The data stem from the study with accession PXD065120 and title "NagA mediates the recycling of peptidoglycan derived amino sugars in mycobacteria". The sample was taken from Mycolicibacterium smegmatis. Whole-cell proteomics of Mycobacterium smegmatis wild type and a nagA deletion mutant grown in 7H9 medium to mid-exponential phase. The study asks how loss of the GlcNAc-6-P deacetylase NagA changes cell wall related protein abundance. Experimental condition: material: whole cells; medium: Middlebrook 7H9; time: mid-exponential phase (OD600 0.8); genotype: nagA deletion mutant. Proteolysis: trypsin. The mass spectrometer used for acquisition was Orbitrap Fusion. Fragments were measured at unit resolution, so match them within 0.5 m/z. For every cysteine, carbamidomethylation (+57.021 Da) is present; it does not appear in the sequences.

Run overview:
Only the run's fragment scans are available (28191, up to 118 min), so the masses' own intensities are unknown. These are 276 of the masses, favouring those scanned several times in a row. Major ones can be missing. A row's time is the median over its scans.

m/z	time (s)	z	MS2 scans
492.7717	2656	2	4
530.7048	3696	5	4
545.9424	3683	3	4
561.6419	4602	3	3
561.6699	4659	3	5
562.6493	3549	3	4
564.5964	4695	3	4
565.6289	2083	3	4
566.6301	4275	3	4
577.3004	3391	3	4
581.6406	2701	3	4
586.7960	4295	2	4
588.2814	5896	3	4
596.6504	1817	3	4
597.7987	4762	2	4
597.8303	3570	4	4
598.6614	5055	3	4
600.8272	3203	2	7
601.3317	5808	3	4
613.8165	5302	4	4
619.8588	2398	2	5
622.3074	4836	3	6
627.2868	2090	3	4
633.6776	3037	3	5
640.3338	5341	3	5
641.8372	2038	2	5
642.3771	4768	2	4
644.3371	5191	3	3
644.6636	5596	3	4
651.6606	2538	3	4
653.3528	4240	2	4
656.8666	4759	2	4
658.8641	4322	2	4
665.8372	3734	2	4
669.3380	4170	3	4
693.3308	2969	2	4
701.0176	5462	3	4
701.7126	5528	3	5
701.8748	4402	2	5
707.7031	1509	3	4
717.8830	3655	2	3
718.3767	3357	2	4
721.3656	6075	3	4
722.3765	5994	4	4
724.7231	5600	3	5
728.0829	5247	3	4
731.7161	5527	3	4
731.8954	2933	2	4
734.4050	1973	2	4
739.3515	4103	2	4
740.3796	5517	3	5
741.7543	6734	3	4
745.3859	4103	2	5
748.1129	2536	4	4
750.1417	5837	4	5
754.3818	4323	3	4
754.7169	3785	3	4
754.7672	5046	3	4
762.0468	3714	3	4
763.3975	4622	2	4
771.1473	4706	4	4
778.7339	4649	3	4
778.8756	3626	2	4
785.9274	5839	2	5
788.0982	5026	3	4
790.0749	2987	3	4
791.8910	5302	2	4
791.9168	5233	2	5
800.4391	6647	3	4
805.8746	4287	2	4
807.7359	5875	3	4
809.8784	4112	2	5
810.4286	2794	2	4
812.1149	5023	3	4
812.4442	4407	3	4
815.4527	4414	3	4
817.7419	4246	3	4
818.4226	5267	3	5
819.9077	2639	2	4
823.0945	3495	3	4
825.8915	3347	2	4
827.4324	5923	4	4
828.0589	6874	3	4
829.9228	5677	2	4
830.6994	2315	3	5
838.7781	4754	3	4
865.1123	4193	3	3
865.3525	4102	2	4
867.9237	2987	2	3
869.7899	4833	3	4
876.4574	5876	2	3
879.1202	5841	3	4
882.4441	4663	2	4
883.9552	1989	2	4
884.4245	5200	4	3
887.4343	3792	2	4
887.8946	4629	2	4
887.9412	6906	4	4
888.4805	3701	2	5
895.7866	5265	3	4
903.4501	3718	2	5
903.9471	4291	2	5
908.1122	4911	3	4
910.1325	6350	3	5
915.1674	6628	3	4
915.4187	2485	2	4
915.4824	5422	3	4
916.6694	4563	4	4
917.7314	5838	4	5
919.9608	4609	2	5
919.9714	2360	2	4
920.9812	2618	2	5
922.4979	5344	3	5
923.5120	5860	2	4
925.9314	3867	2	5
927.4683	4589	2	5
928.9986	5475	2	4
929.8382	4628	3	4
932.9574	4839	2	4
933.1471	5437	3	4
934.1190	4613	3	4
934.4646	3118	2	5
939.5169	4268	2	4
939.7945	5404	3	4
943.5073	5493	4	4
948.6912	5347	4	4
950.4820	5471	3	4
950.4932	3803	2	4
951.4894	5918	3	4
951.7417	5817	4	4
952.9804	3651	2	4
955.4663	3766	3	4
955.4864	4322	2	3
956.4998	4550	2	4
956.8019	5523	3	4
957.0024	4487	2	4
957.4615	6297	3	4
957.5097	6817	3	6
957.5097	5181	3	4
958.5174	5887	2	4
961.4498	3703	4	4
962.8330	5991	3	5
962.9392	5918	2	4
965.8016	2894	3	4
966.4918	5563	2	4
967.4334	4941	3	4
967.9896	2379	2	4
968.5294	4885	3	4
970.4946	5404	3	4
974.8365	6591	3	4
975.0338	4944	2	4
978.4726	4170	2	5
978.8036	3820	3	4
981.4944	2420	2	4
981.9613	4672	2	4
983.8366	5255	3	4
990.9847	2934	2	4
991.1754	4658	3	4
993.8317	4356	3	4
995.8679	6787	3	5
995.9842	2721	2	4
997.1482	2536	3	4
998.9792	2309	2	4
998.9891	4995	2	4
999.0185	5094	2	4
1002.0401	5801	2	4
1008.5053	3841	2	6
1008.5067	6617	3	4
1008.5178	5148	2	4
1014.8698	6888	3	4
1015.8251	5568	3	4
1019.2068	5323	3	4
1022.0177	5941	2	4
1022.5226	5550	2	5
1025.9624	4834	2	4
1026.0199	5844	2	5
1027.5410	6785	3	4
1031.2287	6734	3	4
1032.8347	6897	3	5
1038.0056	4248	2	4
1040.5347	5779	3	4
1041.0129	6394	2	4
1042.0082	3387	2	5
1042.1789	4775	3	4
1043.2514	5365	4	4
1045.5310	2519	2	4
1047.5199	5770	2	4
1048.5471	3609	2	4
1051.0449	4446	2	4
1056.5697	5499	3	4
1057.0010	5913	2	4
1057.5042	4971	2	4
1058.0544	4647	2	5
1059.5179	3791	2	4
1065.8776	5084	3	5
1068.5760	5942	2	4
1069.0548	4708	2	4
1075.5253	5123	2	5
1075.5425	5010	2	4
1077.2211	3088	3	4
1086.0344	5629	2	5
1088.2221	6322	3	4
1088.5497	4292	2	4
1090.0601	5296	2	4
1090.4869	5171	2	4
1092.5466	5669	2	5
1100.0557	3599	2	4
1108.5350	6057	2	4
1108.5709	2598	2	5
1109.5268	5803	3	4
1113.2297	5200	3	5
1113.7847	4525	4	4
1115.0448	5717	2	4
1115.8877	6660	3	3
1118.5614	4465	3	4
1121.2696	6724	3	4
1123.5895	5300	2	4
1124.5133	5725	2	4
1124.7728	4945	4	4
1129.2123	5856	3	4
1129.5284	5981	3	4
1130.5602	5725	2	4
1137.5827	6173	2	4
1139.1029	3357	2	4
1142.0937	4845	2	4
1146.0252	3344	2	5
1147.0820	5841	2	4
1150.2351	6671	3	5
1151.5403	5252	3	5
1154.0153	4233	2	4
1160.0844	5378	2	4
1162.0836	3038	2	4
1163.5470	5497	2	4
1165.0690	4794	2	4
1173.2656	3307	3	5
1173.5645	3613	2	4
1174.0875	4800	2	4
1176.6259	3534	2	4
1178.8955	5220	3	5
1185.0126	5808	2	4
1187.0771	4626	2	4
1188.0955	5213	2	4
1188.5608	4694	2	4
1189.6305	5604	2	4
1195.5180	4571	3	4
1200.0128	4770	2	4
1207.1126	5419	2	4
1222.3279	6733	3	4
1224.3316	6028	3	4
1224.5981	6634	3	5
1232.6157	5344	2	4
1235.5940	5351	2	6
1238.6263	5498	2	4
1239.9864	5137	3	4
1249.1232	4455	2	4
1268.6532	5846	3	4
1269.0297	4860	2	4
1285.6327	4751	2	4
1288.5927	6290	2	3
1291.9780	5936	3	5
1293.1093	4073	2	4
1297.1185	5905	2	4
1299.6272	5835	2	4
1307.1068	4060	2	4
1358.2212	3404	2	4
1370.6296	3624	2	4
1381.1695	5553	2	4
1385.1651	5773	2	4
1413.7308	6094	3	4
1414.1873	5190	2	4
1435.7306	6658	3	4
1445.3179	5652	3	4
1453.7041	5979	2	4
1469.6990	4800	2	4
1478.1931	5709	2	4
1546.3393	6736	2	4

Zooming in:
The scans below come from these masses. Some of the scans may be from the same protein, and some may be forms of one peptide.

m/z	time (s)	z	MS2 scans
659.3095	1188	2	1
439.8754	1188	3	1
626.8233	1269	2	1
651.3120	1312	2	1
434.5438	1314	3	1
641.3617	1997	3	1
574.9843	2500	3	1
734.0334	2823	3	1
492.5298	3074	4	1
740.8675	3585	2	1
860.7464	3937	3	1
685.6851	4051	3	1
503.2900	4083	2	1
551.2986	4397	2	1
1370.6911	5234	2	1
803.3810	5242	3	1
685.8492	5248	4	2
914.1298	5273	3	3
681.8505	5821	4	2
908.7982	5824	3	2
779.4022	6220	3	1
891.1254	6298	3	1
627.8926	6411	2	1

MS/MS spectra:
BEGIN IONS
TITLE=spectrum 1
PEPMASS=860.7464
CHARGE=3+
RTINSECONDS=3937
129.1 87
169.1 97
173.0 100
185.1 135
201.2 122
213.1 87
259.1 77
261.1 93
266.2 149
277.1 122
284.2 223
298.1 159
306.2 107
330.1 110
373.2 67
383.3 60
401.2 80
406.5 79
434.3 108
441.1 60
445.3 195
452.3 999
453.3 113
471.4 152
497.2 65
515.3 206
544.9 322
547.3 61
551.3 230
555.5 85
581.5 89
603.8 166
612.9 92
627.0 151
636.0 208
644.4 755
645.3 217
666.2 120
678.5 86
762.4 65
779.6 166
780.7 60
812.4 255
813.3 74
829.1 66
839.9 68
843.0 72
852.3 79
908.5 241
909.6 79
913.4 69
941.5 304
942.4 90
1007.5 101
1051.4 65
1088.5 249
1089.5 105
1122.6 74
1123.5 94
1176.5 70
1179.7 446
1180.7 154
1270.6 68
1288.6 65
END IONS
Peak annotations: a1 or y1-H2O (129.1) | y2-H2O (266.2) | y2 (284.2) | b3-NH3 (383.3) | y4-H2O (434.3) | y4 (452.3) | y4 isotope (453.3) | b8++ (471.4) | b4-H2O (497.2) | b4 (515.3) | b9++ (544.9) | y5 (551.3) | y11-H2O++ (581.5) | b11-H2O++ (636.0) | b5 (644.4) | b5 isotope (645.3) | y6 (666.2) | y7-NH3 (762.4) | b7 (812.4) | b7 isotope (813.3) | y8 (908.5) | y8 isotope (909.6) | a8 (913.4) | b8 (941.5) | b8 isotope (942.4) | y9 (1007.5) | b9 (1088.5) | b9 isotope (1089.5) | y10 (1122.6) | y11 (1179.7) | y11 isotope (1180.7) | b11-H2O (1270.6) | b11 (1288.6)
Top hit: RNEDEPAEM[Oxidation]LSIGDVEIDVPAHK (very strong)
From: DNA-binding response regulator MtrA (mtrA, A0QTK2)

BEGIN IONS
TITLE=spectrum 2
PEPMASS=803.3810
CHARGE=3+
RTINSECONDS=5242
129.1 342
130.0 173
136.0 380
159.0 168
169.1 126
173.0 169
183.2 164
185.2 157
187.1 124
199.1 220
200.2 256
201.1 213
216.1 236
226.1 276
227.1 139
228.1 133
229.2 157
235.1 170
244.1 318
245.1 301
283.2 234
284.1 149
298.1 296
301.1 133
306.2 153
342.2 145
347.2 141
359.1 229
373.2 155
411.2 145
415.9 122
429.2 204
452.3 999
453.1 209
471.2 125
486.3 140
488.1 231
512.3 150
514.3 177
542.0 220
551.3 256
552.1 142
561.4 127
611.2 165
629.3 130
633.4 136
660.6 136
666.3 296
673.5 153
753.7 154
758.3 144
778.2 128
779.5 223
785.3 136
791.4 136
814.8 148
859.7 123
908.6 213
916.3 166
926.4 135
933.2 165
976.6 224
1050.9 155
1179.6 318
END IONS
Against scan 1, this peptide measures about 172.10 Da lighter. Recurring here: that scan's y2, y4, y5, y6, y8 and y11. Moved by the same mass: scan 1's b9 to 916.3 (b8 here).
Peak annotations: y1-H2O (129.1) | a2 (216.1) | b2-H2O (226.1) | b2 (244.1) | y2 (284.1) | b3 (359.1) | y4 (452.3) | y4 isotope (453.1) | b4 (488.1) | y5 (551.3) | y6 (666.3) | y7 (779.5) | b7 (785.3) | y8 (908.6) | b8 (916.3) | y11 (1179.6)
Top hit: NEDEPAEMLSIGDVEIDVPAHK (very strong)
From: DNA-binding response regulator MtrA (mtrA, A0QTK2)

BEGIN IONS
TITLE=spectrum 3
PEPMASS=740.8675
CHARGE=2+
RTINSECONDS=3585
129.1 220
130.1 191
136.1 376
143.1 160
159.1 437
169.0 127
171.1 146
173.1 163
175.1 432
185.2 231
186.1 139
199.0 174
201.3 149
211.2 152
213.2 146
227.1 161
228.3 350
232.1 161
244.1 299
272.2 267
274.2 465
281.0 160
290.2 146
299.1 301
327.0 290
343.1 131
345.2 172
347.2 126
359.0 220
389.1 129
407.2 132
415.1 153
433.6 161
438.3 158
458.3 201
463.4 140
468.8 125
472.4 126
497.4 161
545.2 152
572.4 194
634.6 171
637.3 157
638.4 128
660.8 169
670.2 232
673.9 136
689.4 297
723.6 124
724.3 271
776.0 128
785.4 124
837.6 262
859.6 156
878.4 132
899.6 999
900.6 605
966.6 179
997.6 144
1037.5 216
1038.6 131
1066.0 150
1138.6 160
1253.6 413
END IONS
Peak annotations: y1 (175.1) | b2-NH3 (211.2) | b2 (228.3) | y2 (274.2) | b3 (343.1) | y3 (389.1) | b5-H2O (497.4) | y5 (637.3) | y6 (724.3) | y7 (837.6) | y8 (966.6) | y9 (1037.5) | y9 isotope (1038.6) | y10 (1138.6) | y11 (1253.6)
Top hit: VQDTAELSFTDVR (very strong)
From: Acyl-[acyl-carrier-protein] dehydrogenase MbtN (MSMEG_4832, A0R1Q0)

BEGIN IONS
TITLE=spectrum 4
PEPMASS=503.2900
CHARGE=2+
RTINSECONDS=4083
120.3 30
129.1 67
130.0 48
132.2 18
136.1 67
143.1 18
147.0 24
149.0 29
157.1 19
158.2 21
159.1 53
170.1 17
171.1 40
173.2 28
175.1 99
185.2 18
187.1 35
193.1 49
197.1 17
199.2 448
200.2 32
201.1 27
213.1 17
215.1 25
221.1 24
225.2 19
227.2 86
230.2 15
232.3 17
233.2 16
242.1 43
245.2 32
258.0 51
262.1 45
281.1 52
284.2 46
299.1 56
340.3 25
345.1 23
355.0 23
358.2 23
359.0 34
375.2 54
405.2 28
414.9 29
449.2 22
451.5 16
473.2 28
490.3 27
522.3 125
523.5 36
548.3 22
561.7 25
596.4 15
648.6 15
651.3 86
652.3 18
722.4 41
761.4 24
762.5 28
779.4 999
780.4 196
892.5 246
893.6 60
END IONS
Peak annotations: y1-NH3 (158.2) | y1 (175.1) | a2 (199.2) | b2 (227.2) | y2-NH3 (245.2) | y2 (262.1) | b3 (284.2) | y3-NH3 (358.2) | y3 (375.2) | y4 (522.3) | y4 isotope (523.5) | y5 (651.3) | y5 isotope (652.3) | y6 (722.4) | y7-H2O (761.4) | y7 (779.4) | y7 isotope (780.4) | y8 (892.5) | y8 isotope (893.6)
Top hit: ILGAEFLSR (very strong)
From: Phosphoribosylglycinamide formyltransferase (purN, I7FKH1)

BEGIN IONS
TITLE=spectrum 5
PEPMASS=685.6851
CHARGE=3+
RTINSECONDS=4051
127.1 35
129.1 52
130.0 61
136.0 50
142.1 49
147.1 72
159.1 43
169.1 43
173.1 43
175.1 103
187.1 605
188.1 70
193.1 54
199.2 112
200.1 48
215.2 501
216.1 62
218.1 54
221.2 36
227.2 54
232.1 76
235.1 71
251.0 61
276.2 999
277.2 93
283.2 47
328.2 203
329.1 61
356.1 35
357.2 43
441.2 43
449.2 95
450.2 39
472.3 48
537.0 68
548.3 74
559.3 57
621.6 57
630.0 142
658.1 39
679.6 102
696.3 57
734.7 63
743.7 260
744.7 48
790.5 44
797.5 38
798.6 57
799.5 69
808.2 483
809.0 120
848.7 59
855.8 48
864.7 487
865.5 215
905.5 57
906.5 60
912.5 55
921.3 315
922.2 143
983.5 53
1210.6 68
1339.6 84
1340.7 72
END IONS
Peak annotations: immonium Y (136.0) | immonium W (159.1) | y1 (175.1) | a2 (187.1) | b2 (215.2) | y2 (276.2) | b3 (328.2) | b4 (441.2) | y9++ (537.0) | y5 (559.3) | y10++ (630.0) | y11++ (679.6) | y6 (696.3) | y12++ (743.7) | y13++ (808.2) | y14++ (864.7) | y15++ (921.3) | b8 (983.5) | y11-H2O (1339.6)
Top hit: DVLLEQVWGYRHPADTR (very strong)
From: DNA-binding response regulator MtrA (mtrA, A0QTK2)

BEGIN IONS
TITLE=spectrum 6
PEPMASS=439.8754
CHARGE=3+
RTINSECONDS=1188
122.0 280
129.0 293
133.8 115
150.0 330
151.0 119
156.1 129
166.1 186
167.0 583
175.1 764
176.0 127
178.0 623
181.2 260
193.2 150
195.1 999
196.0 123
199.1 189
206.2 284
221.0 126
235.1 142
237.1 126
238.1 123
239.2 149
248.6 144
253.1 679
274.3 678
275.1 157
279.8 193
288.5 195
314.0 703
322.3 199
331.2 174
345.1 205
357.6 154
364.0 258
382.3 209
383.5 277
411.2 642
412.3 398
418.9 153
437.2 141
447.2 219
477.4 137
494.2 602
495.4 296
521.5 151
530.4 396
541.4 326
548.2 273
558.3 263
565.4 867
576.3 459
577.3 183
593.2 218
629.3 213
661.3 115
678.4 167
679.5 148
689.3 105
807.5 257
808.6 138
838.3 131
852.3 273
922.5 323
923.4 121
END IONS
Peak annotations: a2 (167.0) | y1 (175.1) | b2 (195.1) | y3++ (206.2) | y2 (274.3) | y4++ or b5-H2O++ (279.8) | y3 (411.2) | b4 (447.2) | y8++ (494.2) | y4 (558.3) | b5 (576.3) | b5 isotope (577.3) | y5 (629.3) | b6 (689.3)
Top hit: GHHDELAM[Oxidation]HVR (very strong)
From: 3-oxoadipate enol-lactone hydrolase/4-carboxymuconolactone decarboxylase (MSMEI_2542, I7FBV6)

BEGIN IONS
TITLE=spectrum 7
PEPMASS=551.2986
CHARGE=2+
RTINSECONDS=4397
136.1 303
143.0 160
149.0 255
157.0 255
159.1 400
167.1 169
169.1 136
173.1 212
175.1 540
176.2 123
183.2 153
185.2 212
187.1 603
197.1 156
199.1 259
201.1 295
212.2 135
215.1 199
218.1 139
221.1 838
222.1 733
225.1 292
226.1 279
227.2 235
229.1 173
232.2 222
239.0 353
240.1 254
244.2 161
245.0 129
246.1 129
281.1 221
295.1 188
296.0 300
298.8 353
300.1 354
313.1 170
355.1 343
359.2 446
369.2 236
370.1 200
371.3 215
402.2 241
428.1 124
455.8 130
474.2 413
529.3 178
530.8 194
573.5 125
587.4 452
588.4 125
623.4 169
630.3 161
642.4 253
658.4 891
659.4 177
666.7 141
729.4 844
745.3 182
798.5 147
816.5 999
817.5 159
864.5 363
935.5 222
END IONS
Peak annotations: y1-H2O (157.0) | b2 (173.1) | y1 (175.1) | y3 (359.2) | y4 (474.2) | y5 (587.4) | y5 isotope (588.4) | y6 (658.4) | y6 isotope (659.4) | y7 (729.4) | y8 (816.5) | y8 isotope (817.5)
Top hit: GDLSAAIDALR (very strong)
From: DUF58 domain-containing protein (MSMEI_3067, I7G8K6)

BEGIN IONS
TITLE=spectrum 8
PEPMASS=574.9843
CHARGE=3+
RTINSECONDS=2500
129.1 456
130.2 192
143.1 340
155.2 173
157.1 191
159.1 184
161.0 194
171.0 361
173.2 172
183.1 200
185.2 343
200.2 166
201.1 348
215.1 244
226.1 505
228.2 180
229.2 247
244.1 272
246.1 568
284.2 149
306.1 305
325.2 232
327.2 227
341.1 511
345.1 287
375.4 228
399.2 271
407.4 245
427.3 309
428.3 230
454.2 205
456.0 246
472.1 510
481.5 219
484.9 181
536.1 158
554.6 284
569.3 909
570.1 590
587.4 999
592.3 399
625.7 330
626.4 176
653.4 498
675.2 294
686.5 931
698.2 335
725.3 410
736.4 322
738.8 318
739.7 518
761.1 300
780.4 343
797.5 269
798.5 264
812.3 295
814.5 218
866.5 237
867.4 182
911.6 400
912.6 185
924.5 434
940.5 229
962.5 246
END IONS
Peak annotations: y1-H2O (157.1) | a2 (201.1) | b2 (229.2) | y3 (375.4) | b4-H2O (454.2) | b4 (472.1) | y5 (587.4) | y11++ (626.4) | b12++ or y12-H2O++ (675.2) | y6 (686.5) | b6 (698.2) | b13++ (725.3) | b7 or y14++ (812.3) | y7 (814.5) | y8 (911.6) | y8 isotope (912.6)
Top hit: VEKDPENPQVVLTVR (very strong)
From: DNA-binding response regulator MtrA (mtrA, A0QTK2)

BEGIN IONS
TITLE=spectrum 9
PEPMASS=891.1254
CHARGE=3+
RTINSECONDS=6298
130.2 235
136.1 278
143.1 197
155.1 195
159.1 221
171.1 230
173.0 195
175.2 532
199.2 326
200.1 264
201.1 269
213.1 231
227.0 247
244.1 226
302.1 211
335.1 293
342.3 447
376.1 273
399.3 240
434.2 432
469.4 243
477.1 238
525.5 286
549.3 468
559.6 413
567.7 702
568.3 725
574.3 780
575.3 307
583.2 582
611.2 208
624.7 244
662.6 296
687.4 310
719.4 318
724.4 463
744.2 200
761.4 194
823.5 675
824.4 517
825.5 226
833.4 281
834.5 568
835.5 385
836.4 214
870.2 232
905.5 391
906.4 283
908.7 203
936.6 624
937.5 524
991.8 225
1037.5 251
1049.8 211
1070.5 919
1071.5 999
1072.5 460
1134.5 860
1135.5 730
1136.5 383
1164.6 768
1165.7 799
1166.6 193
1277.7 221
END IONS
Peak annotations: y1 (175.2) | y2 (335.1) | b3 (399.3) | y3 (434.2) | b9++ (525.5) | y4 (549.3) | b5 (611.2) | y11++ (624.7) | y6 (719.4) | b6 (724.4) | b7 (823.5) | y7 (833.4) | b8 (936.6) | y9 (1037.5) | y10 (1134.5) | y10 isotope (1135.5) | b10 (1164.6) | b11 (1277.7)
Top hit: ELRPDLVLLDLM[Oxidation]LPGM[Oxidation]NGIDVCR (very strong)
From: DNA-binding response regulator MtrA (mtrA, A0QTK2)

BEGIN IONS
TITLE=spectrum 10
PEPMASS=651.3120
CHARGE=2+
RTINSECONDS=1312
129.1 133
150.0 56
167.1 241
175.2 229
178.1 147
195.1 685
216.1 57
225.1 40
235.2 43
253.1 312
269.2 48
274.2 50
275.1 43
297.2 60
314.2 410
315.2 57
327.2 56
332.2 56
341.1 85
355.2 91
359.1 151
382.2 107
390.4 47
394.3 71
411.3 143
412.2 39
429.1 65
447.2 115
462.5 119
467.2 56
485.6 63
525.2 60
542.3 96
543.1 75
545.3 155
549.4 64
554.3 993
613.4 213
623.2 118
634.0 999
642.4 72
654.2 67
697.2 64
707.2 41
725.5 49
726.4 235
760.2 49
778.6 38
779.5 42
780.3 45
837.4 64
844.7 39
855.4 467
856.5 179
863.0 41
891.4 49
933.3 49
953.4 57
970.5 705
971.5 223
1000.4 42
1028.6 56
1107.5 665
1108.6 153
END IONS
Relative to scan 6, the neutral mass is about 15.99 Da lighter. Shared peaks include scan 6's b2, b4, y1, y2 and y3. Shifted by that mass: that scan's y4 to 542.3, y5 to 613.4.
Peak annotations: a2 (167.1) | y1 (175.2) | b2-NH3 (178.1) | b2 (195.1) | y2 (274.2) | b3-H2O (314.2) | b3 (332.2) | y3-NH3 (394.3) | y3 (411.3) | y3 isotope (412.2) | b4-H2O (429.1) | b4 (447.2) | y4-NH3 (525.2) | y4 (542.3) | y9-H2O++ (545.3) | y9++ (554.3) | y5 (613.4) | y10++ (623.2) | p-H2O++ (642.4) | y6 (726.4) | y7-H2O (837.4) | y7 (855.4) | y7 isotope (856.5) | b8 (891.4) | y8-NH3 (953.4) | y8 (970.5) | y8 isotope (971.5) | a9 (1000.4) | b9 (1028.6) | y9 (1107.5) | y9 isotope (1108.6)
Top hit: GHHDELAMHVR (very strong)
From: 3-oxoadipate enol-lactone hydrolase/4-carboxymuconolactone decarboxylase (MSMEI_2542, I7FBV6)

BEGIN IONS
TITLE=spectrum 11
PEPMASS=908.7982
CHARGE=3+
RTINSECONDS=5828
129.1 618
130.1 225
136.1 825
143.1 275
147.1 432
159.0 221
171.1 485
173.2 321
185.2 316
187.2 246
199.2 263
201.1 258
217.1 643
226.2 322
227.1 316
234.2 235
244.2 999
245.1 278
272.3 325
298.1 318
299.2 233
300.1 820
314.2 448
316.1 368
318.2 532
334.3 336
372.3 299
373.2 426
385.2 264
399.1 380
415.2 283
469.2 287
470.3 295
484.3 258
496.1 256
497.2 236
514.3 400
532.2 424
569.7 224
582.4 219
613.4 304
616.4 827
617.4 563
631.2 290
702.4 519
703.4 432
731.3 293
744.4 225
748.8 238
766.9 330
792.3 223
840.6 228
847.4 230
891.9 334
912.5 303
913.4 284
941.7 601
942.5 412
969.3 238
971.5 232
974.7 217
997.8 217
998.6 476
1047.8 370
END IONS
Peak annotations: y1-H2O (129.1) | immonium Y (136.1) | y1 (147.1) | b2 (217.1) | y2-H2O (226.2) | y2 (244.2) | b3-H2O (300.1) | b3 (318.2) | y3 (372.3) | b4-H2O (399.1) | b5 (532.2) | y5 (616.4) | b6 (631.2) | y6 (744.4) | y13++ (748.8) | y14++ (792.3) | y15-H2O++ (847.4) | y17++ (941.7) | y8 (974.7) | y18++ (997.8) | y19++ (1047.8)
Top hit: TDTVDVVLGLESGADDYVMKPFKPK (very strong)
From: DNA-binding response regulator MtrA (mtrA, A0QTK2)

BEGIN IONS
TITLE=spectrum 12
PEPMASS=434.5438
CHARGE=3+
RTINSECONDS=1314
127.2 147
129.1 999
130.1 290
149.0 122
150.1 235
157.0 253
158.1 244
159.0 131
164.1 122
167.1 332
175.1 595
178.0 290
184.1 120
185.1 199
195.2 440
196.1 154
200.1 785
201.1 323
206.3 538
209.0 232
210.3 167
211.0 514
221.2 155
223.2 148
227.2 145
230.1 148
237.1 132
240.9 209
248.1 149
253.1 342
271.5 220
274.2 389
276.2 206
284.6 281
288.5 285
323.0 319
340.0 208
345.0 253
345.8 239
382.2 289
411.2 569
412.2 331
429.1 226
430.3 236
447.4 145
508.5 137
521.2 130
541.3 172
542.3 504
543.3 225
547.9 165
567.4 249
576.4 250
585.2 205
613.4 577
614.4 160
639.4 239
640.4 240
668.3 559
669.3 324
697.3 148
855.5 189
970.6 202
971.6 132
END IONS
Same neutral mass as scan 10, in a different charge state and at about the same time. Shared peaks include scan 10's b4, y1, y2, y3, y4, y5, y7 and y8.
Peak annotations: a2 (167.1) | y1 (175.1) | b2 (195.2) | y3++ (206.3) | y2 (274.2) | y3 (411.2) | b4 (447.4) | y4 (542.3) | y4 isotope (543.3) | b5 (576.4) | y5 (613.4) | y5 isotope (614.4) | y7 (855.5) | y8 (970.6) | y8 isotope (971.6)
Top hit: GHHDELAMHVR (very strong)
From: 3-oxoadipate enol-lactone hydrolase/4-carboxymuconolactone decarboxylase (MSMEI_2542, I7FBV6)

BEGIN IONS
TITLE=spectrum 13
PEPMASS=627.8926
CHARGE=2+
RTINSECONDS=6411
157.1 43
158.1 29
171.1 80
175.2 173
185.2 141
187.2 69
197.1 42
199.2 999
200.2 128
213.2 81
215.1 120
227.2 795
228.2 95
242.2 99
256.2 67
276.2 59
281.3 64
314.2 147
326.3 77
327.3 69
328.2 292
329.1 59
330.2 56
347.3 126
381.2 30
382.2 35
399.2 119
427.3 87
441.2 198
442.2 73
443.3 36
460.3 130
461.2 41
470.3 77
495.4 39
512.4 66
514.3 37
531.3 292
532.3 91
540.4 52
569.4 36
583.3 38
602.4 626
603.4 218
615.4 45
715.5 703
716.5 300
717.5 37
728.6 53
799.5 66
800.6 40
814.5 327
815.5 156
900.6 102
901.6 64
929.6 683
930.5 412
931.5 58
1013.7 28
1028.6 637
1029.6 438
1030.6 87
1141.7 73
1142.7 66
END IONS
Peak annotations: y1-H2O (157.1) | y1 (175.2) | a2 (199.2) | b2 (227.2) | y2 (276.2) | b3 (326.3) | y3 (347.3) | b4 (441.2) | y4 (460.3) | y4 isotope (461.2) | a5 (512.4) | y5-NH3 (514.3) | y5 (531.3) | y5 isotope (532.3) | b5 (540.4) | y6 (602.4) | y6 isotope (603.4) | y7 (715.5) | y7 isotope (716.5) | y8 (814.5) | y8 isotope (815.5) | y9 (929.6) | y9 isotope (930.5) | y10 (1028.6) | y10 isotope (1029.6) | y11 (1141.7) | y11 isotope (1142.7)
Top hit: LLVDVLAALATR (very strong)
From: Phosphoribosylglycinamide formyltransferase (purN, I7FKH1)

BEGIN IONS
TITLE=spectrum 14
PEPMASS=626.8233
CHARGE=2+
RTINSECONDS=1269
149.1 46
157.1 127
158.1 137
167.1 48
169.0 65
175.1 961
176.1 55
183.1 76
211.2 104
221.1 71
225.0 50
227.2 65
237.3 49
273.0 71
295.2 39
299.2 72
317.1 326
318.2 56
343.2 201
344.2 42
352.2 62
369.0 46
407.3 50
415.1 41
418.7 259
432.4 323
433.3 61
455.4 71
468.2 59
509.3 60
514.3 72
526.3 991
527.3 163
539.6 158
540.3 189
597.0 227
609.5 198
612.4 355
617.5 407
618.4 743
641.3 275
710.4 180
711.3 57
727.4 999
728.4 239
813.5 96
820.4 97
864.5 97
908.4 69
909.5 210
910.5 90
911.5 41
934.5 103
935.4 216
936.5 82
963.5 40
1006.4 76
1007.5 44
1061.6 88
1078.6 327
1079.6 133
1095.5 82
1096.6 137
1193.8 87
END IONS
Peak annotations: y1-H2O (157.1) | y1-NH3 (158.1) | y1 (175.1) | b2-NH3 (211.2) | a3 (299.2) | y7++ (407.3) | y4-NH3 (509.3) | y4 (526.3) | y4 isotope (527.3) | b6 (612.4) | p-H2O++ (617.5) | y5 (641.3) | b7-NH3 (710.4) | b7-NH3 isotope (711.3) | b7 (727.4) | b7 isotope (728.4) | y7 (813.5) | b8 (864.5) | y8-H2O (908.4) | y8-NH3 (909.5) | y8-NH3 isotope (910.5) | b9 (963.5) | b10-NH3 (1061.6) | b10 (1078.6) | b10 isotope (1079.6) | y10 (1096.6)
Top hit: RAVLGDDHVDR (very strong)
From: 3-oxoadipate enol-lactone hydrolase/4-carboxymuconolactone decarboxylase (MSMEI_2542, I7FBV6)

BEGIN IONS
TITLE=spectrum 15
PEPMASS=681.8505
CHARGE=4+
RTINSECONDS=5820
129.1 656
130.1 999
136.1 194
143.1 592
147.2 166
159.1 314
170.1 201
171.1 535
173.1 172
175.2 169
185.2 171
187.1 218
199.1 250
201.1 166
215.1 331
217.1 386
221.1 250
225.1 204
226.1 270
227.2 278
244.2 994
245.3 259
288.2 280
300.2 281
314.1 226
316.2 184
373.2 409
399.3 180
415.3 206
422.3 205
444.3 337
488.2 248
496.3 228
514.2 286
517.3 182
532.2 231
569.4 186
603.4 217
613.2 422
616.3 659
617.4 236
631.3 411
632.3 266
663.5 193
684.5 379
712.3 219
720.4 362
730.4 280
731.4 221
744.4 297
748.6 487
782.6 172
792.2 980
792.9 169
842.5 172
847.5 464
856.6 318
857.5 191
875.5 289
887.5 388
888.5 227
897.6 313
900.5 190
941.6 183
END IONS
Same neutral mass as scan 11, at another charge and at about the same time. The peaks in common include that scan's b6, y1, y2, y5, y6, y13++, y14++ and y17++.
Peak annotations: y1-H2O (129.1) | immonium Y (136.1) | y1 (147.2) | b2-H2O (199.1) | b2 (217.1) | y2-H2O (226.1) | y2-NH3 (227.2) | y2 (244.2) | b5-H2O (514.2) | b5 (532.2) | y9++ (569.4) | y5 (616.3) | y5 isotope (617.4) | b6 (631.3) | y11++ (684.5) | b7-H2O (712.3) | y12++ (720.4) | b7 (730.4) | y6 (744.4) | y13++ (748.6) | y14++ (792.2) | y15++ (856.6) | y7 (875.5) | b9 (900.5) | y17++ (941.6)
Top hit: TDTVDVVLGLESGADDYVMKPFKPK (very strong)
From: DNA-binding response regulator MtrA (mtrA, A0QTK2)

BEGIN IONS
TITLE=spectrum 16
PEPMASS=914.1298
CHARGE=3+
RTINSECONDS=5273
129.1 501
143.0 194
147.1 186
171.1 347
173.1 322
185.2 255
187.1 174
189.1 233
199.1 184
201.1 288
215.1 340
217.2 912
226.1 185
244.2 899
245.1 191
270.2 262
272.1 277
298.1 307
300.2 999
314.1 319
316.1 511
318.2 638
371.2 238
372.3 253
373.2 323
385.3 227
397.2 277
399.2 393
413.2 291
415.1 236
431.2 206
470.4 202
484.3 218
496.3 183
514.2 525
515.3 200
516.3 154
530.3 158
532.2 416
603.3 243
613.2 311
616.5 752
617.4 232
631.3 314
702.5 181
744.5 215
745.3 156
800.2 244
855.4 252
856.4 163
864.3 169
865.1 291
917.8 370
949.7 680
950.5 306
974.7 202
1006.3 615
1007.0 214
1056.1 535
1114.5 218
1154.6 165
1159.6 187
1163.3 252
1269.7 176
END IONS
Against scan 15, the neutral mass is about 15.99 Da heavier. Shared peaks include that scan's b2, b5, b6, y1, y2, y5 and y6. Moved by the same mass, divided by the ion's charge: scan 15's y14++ to 800.2, y17++ to 949.7.
Peak annotations: y1-H2O (129.1) | y1 (147.1) | a2 (189.1) | b2-H2O (199.1) | b2 (217.2) | y2-H2O (226.1) | y2 (244.2) | b3 (318.2) | y3 (372.3) | b4-H2O (399.2) | b5-H2O (514.2) | b5-H2O isotope (515.3) | b5 (532.2) | a6 (603.3) | y5 (616.5) | y5 isotope (617.4) | b6 (631.3) | y6 (744.5) | y14++ (800.2) | y15-H2O++ (855.4) | y17++ (949.7) | y18++ (1006.3)
Top hit: TDTVDVVLGLESGADDYVM[Oxidation]KPFKPK (very strong)
From: DNA-binding response regulator MtrA (mtrA, A0QTK2)

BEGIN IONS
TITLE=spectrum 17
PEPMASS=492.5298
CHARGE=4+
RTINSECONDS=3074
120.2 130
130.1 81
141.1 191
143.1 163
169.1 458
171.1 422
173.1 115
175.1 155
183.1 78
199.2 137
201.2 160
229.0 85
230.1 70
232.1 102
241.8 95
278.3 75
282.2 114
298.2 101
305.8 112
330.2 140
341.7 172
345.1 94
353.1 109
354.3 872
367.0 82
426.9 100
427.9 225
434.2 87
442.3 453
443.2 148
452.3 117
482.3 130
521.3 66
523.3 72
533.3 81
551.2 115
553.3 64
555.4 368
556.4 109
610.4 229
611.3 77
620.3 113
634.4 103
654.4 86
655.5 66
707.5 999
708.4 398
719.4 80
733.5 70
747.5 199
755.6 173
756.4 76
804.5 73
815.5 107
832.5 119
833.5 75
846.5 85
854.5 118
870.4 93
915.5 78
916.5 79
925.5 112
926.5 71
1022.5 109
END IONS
Peak annotations: immonium F (120.2) | a2 (171.1) | y3++ (173.1) | y1 (175.1) | b2 (199.2) | y4++ (241.8) | y6++ (305.8) | y10+++ (341.7) | y7++ (354.3) | y8++ (427.9) | y4 (482.3) | a5 (523.3) | b5-H2O (533.3) | b5 (551.2) | y5 (553.3) | y6 (610.4) | y6 isotope (611.3) | y7 (707.5) | y7 isotope (708.4) | b7 (719.4) | a8 (804.5) | b8-NH3 (815.5) | b8 (832.5) | b8 isotope (833.5) | y8 (854.5) | y9 (925.5) | y9 isotope (926.5) | y10 (1022.5)
Top hit: VVNTHPALLPAFPGAHAVR (very strong)
From: Phosphoribosylglycinamide formyltransferase (purN, I7FKH1)

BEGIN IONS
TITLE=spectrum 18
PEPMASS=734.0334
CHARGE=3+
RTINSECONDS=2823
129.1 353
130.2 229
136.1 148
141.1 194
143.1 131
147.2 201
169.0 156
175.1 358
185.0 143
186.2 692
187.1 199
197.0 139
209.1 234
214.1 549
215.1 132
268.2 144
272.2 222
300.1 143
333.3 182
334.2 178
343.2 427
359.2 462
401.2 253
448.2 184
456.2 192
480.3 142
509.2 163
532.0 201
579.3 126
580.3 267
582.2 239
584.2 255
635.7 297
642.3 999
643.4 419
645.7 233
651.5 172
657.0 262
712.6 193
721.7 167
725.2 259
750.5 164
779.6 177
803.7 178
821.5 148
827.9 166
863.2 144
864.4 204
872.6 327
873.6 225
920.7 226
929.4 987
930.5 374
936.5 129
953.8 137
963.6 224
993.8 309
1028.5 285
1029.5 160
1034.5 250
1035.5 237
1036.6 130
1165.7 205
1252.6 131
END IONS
Peak annotations: y1 (175.1) | a2 (186.2) | b2 (214.1) | b3 (343.2) | y3 (359.2) | y17+++ (582.2) | b12++ (635.7) | y6 (642.3) | y6 isotope (643.4) | b14++ (721.7) | b15++ (779.6) | b16++ (827.9) | b8 (864.4) | y17++ (872.6) | y9 (929.4) | y9 isotope (930.5) | b9 (963.6) | y19++ (993.8) | y10 (1028.5) | y10 isotope (1029.5) | b10 (1034.5) | y11 (1165.7) | b12-H2O (1252.6)
Top hit: NVELHEAAVAHVGDDPADAIR as its M+1 isotope (very strong)
From: ABC-type quaternary amine transporter (MSMEG_2926, A0QWF7)

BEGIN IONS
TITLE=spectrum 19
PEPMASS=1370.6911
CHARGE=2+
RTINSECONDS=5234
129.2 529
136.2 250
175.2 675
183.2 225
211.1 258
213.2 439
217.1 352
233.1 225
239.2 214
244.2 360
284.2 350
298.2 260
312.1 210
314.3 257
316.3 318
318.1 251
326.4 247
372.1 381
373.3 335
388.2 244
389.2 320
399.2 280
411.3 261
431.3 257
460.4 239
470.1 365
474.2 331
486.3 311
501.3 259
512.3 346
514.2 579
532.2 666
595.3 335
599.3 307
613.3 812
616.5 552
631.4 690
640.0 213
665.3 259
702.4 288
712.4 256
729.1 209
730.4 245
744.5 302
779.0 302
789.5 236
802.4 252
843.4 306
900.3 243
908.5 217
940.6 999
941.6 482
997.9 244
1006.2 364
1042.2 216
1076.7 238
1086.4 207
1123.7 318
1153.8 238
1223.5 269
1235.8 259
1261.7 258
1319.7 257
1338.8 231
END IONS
The same neutral mass as scan 16, in a different charge state. The peaks in common include that scan's b2, b3, b5, b6, y2, y5, y6 and y18++.
Peak annotations: y1-H2O (129.2) | immonium Y (136.2) | b2 (217.1) | y2 (244.2) | b3 (318.1) | a4 (389.2) | b4-H2O (399.2) | y4-H2O (501.3) | b5-H2O (514.2) | b5 (532.2) | b6-H2O (613.3) | y5 (616.5) | b6 (631.4) | a7 (702.4) | b7-H2O (712.4) | b7 (730.4) | y6 (744.5) | b8 (843.4) | y18++ (1006.2) | y9 (1153.8)
Top hit: TDTVDVVLGLESGADDYVM[Oxidation]KPFKPK (very strong)
From: DNA-binding response regulator MtrA (mtrA, A0QTK2)

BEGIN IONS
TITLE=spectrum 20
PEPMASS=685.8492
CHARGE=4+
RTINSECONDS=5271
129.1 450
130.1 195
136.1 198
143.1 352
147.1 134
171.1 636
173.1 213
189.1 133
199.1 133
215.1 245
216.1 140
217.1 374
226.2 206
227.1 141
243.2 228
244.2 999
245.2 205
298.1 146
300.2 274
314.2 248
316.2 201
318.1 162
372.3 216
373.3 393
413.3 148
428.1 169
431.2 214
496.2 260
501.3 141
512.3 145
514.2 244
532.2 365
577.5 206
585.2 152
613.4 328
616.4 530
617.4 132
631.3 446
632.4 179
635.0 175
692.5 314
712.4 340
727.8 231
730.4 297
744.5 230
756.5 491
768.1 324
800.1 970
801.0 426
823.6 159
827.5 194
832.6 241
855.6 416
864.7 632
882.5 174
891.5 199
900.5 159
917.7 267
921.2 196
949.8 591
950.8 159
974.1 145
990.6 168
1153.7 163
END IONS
The same neutral mass as scan 19, in a different charge state. Shared peaks include scan 19's b3, b5, b6, b7, y2, y5, y6 and y9.
Peak annotations: y1-H2O (129.1) | immonium Y (136.1) | y1 (147.1) | a2 (189.1) | b2-H2O (199.1) | b2 (217.1) | y2-H2O (226.2) | y2 (244.2) | b3-H2O (300.2) | b3 (318.1) | y3 (372.3) | y4-H2O (501.3) | b5-H2O (514.2) | b5 (532.2) | y9++ (577.5) | y5 (616.4) | y5 isotope (617.4) | b6 (631.3) | b6 isotope (632.4) | y10++ or b13-H2O++ (635.0) | y11++ (692.5) | b7-H2O (712.4) | y12++ or b15-H2O++ (727.8) | b7 (730.4) | y6 (744.5) | y13++ (756.5) | y14++ (800.1) | y15++ (864.7) | b9-H2O (882.5) | y7 (891.5) | b9 (900.5) | y16++ (921.2) | y17++ (949.8) | y8 (990.6) | y9 (1153.7)
Top hit: TDTVDVVLGLESGADDYVM[Oxidation]KPFKPK (very strong)
From: DNA-binding response regulator MtrA (mtrA, A0QTK2)

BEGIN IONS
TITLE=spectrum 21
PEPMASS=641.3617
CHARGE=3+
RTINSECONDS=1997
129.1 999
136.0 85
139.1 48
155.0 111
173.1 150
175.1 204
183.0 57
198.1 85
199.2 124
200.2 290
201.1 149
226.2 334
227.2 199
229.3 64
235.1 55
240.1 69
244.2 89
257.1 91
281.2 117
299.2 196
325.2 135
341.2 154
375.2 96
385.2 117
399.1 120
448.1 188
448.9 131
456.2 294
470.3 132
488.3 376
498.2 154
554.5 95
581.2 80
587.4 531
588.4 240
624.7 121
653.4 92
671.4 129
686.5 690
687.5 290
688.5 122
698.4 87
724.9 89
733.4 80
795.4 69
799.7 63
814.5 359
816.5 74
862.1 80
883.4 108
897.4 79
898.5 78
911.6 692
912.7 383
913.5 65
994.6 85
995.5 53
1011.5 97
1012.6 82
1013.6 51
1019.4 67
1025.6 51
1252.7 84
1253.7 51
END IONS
Relative to scan 8, the neutral mass is about 199.13 Da heavier. Recurring here: scan 8's y3, y5, y6, y7 and y8. Shifted by that mass: scan 8's b4 to 671.4 (b6 here), b6 to 897.4 (b8 here).
Peak annotations: y1 (175.1) | b2 (200.2) | y2-NH3 (257.1) | b3-H2O (281.2) | b3 (299.2) | y3 (375.2) | y8++ (456.2) | y4-H2O (470.3) | y4 (488.3) | y5 (587.4) | y5 isotope (588.4) | b6-H2O (653.4) | b6 (671.4) | y6 (686.5) | y6 isotope (687.5) | y7 (814.5) | y15++ (862.1) | b8 (897.4) | y8 (911.6) | y8 isotope (912.7) | b9 (1011.5) | y9 (1025.6)
Top hit: AKVEKDPENPQVVLTVR (very strong)
From: DNA-binding response regulator MtrA (mtrA, A0QTK2)

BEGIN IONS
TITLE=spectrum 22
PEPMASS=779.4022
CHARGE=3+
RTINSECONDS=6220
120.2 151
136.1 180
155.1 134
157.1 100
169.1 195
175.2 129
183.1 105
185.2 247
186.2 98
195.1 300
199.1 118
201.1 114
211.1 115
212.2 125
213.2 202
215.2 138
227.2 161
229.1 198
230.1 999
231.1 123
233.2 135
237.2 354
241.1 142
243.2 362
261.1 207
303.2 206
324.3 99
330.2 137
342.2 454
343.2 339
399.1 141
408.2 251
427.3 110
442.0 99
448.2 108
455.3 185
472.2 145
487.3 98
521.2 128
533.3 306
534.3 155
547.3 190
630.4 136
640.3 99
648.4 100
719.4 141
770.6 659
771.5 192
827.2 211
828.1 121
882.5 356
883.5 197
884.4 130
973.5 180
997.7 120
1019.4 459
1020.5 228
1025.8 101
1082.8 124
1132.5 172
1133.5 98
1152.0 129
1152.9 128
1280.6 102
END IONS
Peak annotations: immonium F (120.2) | immonium Y (136.1) | y1-H2O (157.1) | y1 (175.2) | b2-H2O (212.2) | b2 (230.1) | y2 (303.2) | b4 (472.2) | y4 (533.3) | y10++ (640.3) | y5 (648.4) | y6 (719.4) | y12++ (770.6) | y13++ (827.2) | y7 (882.5) | y16++ (997.7) | y8 (1019.4) | y8 isotope (1020.5) | y9 (1132.5) | y9 isotope (1133.5)
Top hit: TQLEVILPYFLHYADTEQR (very strong)
From: Acyl-[acyl-carrier-protein] dehydrogenase MbtN (MSMEG_4832, A0R1Q0)

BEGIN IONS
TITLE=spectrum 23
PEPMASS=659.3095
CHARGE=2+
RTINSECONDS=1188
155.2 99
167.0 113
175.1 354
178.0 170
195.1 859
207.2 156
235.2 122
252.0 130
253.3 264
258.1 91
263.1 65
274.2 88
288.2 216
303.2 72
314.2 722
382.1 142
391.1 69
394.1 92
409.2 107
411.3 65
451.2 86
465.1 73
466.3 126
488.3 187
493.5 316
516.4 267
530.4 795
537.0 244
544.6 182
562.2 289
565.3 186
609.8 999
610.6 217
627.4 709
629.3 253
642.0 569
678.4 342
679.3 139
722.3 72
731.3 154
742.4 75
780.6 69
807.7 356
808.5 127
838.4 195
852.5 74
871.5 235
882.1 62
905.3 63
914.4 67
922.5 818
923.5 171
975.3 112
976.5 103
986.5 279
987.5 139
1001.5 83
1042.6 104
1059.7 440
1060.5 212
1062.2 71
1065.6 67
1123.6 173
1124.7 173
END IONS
Same neutral mass as scan 6, at another charge and at about the same time. Shared peaks include scan 6's b2, y1, y2, y3 and y5.
Peak annotations: a2 (167.0) | y1 (175.1) | b2 (195.1) | y2 (274.2) | b3-H2O (314.2) | y3 (411.3) | y9++ (562.2) | y5 (629.3) | y7 (871.5) | y8 (986.5) | y8 isotope (987.5) | y9 (1123.6)
Top hit: GHHDELAM[Oxidation]HVR (very strong)
From: 3-oxoadipate enol-lactone hydrolase/4-carboxymuconolactone decarboxylase (MSMEI_2542, I7FBV6)

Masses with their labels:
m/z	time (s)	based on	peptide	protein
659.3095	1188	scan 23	GHHDELAM[Oxidation]HVR	3-oxoadipate enol-lactone hydrolase/4-carboxymuconolactone decarboxylase (I7FBV6)
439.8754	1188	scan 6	GHHDELAM[Oxidation]HVR	3-oxoadipate enol-lactone hydrolase/4-carboxymuconolactone decarboxylase (I7FBV6)
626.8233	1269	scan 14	RAVLGDDHVDR	3-oxoadipate enol-lactone hydrolase/4-carboxymuconolactone decarboxylase (I7FBV6)
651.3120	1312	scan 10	GHHDELAMHVR	3-oxoadipate enol-lactone hydrolase/4-carboxymuconolactone decarboxylase (I7FBV6)
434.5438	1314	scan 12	GHHDELAMHVR	3-oxoadipate enol-lactone hydrolase/4-carboxymuconolactone decarboxylase (I7FBV6)
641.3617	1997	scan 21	AKVEKDPENPQVVLTVR	mtrA
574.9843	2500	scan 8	VEKDPENPQVVLTVR	mtrA
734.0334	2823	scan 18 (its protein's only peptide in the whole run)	NVELHEAAVAHVGDDPADAIR as its M+1 isotope	ABC-type quaternary amine transporter (A0QWF7) (rests on one peptide)
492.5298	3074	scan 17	VVNTHPALLPAFPGAHAVR	purN
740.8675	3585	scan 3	VQDTAELSFTDVR	Acyl-[acyl-carrier-protein] dehydrogenase MbtN (A0R1Q0)
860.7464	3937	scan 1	RNEDEPAEM[Oxidation]LSIGDVEIDVPAHK	mtrA
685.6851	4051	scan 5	DVLLEQVWGYRHPADTR	mtrA
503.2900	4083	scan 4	ILGAEFLSR	purN
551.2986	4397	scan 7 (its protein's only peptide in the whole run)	GDLSAAIDALR	DUF58 domain-containing protein (I7G8K6) (rests on one peptide)
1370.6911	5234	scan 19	TDTVDVVLGLESGADDYVM[Oxidation]KPFKPK	mtrA
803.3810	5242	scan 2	NEDEPAEMLSIGDVEIDVPAHK	mtrA
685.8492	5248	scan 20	TDTVDVVLGLESGADDYVM[Oxidation]KPFKPK	mtrA
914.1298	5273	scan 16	TDTVDVVLGLESGADDYVM[Oxidation]KPFKPK	mtrA
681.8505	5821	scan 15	TDTVDVVLGLESGADDYVMKPFKPK	mtrA
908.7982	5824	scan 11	TDTVDVVLGLESGADDYVMKPFKPK	mtrA
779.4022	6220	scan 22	TQLEVILPYFLHYADTEQR	Acyl-[acyl-carrier-protein] dehydrogenase MbtN (A0R1Q0)
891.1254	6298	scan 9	ELRPDLVLLDLM[Oxidation]LPGM[Oxidation]NGIDVCR	mtrA
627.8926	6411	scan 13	LLVDVLAALATR	purN

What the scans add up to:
- Scans 1, 2, 5, 8, 9, 11, 15, 16, 19, 20 and 21: 7 peptides of DNA-binding response regulator MtrA (mtrA, A0QTK2). These scans cover residues 47-69, 86-110, 122-144, 176-192 and 203-219 of its 228 residues.
- Scans 3 and 22: 2 peptides of Acyl-[acyl-carrier-protein] dehydrogenase MbtN (MSMEG_4832, A0R1Q0). These scans cover residues 90-108 and 209-221 of its 382 residues.
- Scans 4, 13 and 17: 3 peptides of Phosphoribosylglycinamide formyltransferase (purN, I7FKH1). These scans cover residues 101-109, 114-132 and 186-197 of its 209 residues.
- Scans 6, 10, 12, 14 and 23: 2 peptides of 3-oxoadipate enol-lactone hydrolase/4-carboxymuconolactone decarboxylase (MSMEI_2542, I7FBV6). These scans cover residues 17-27 and 74-84 of its 134 residues.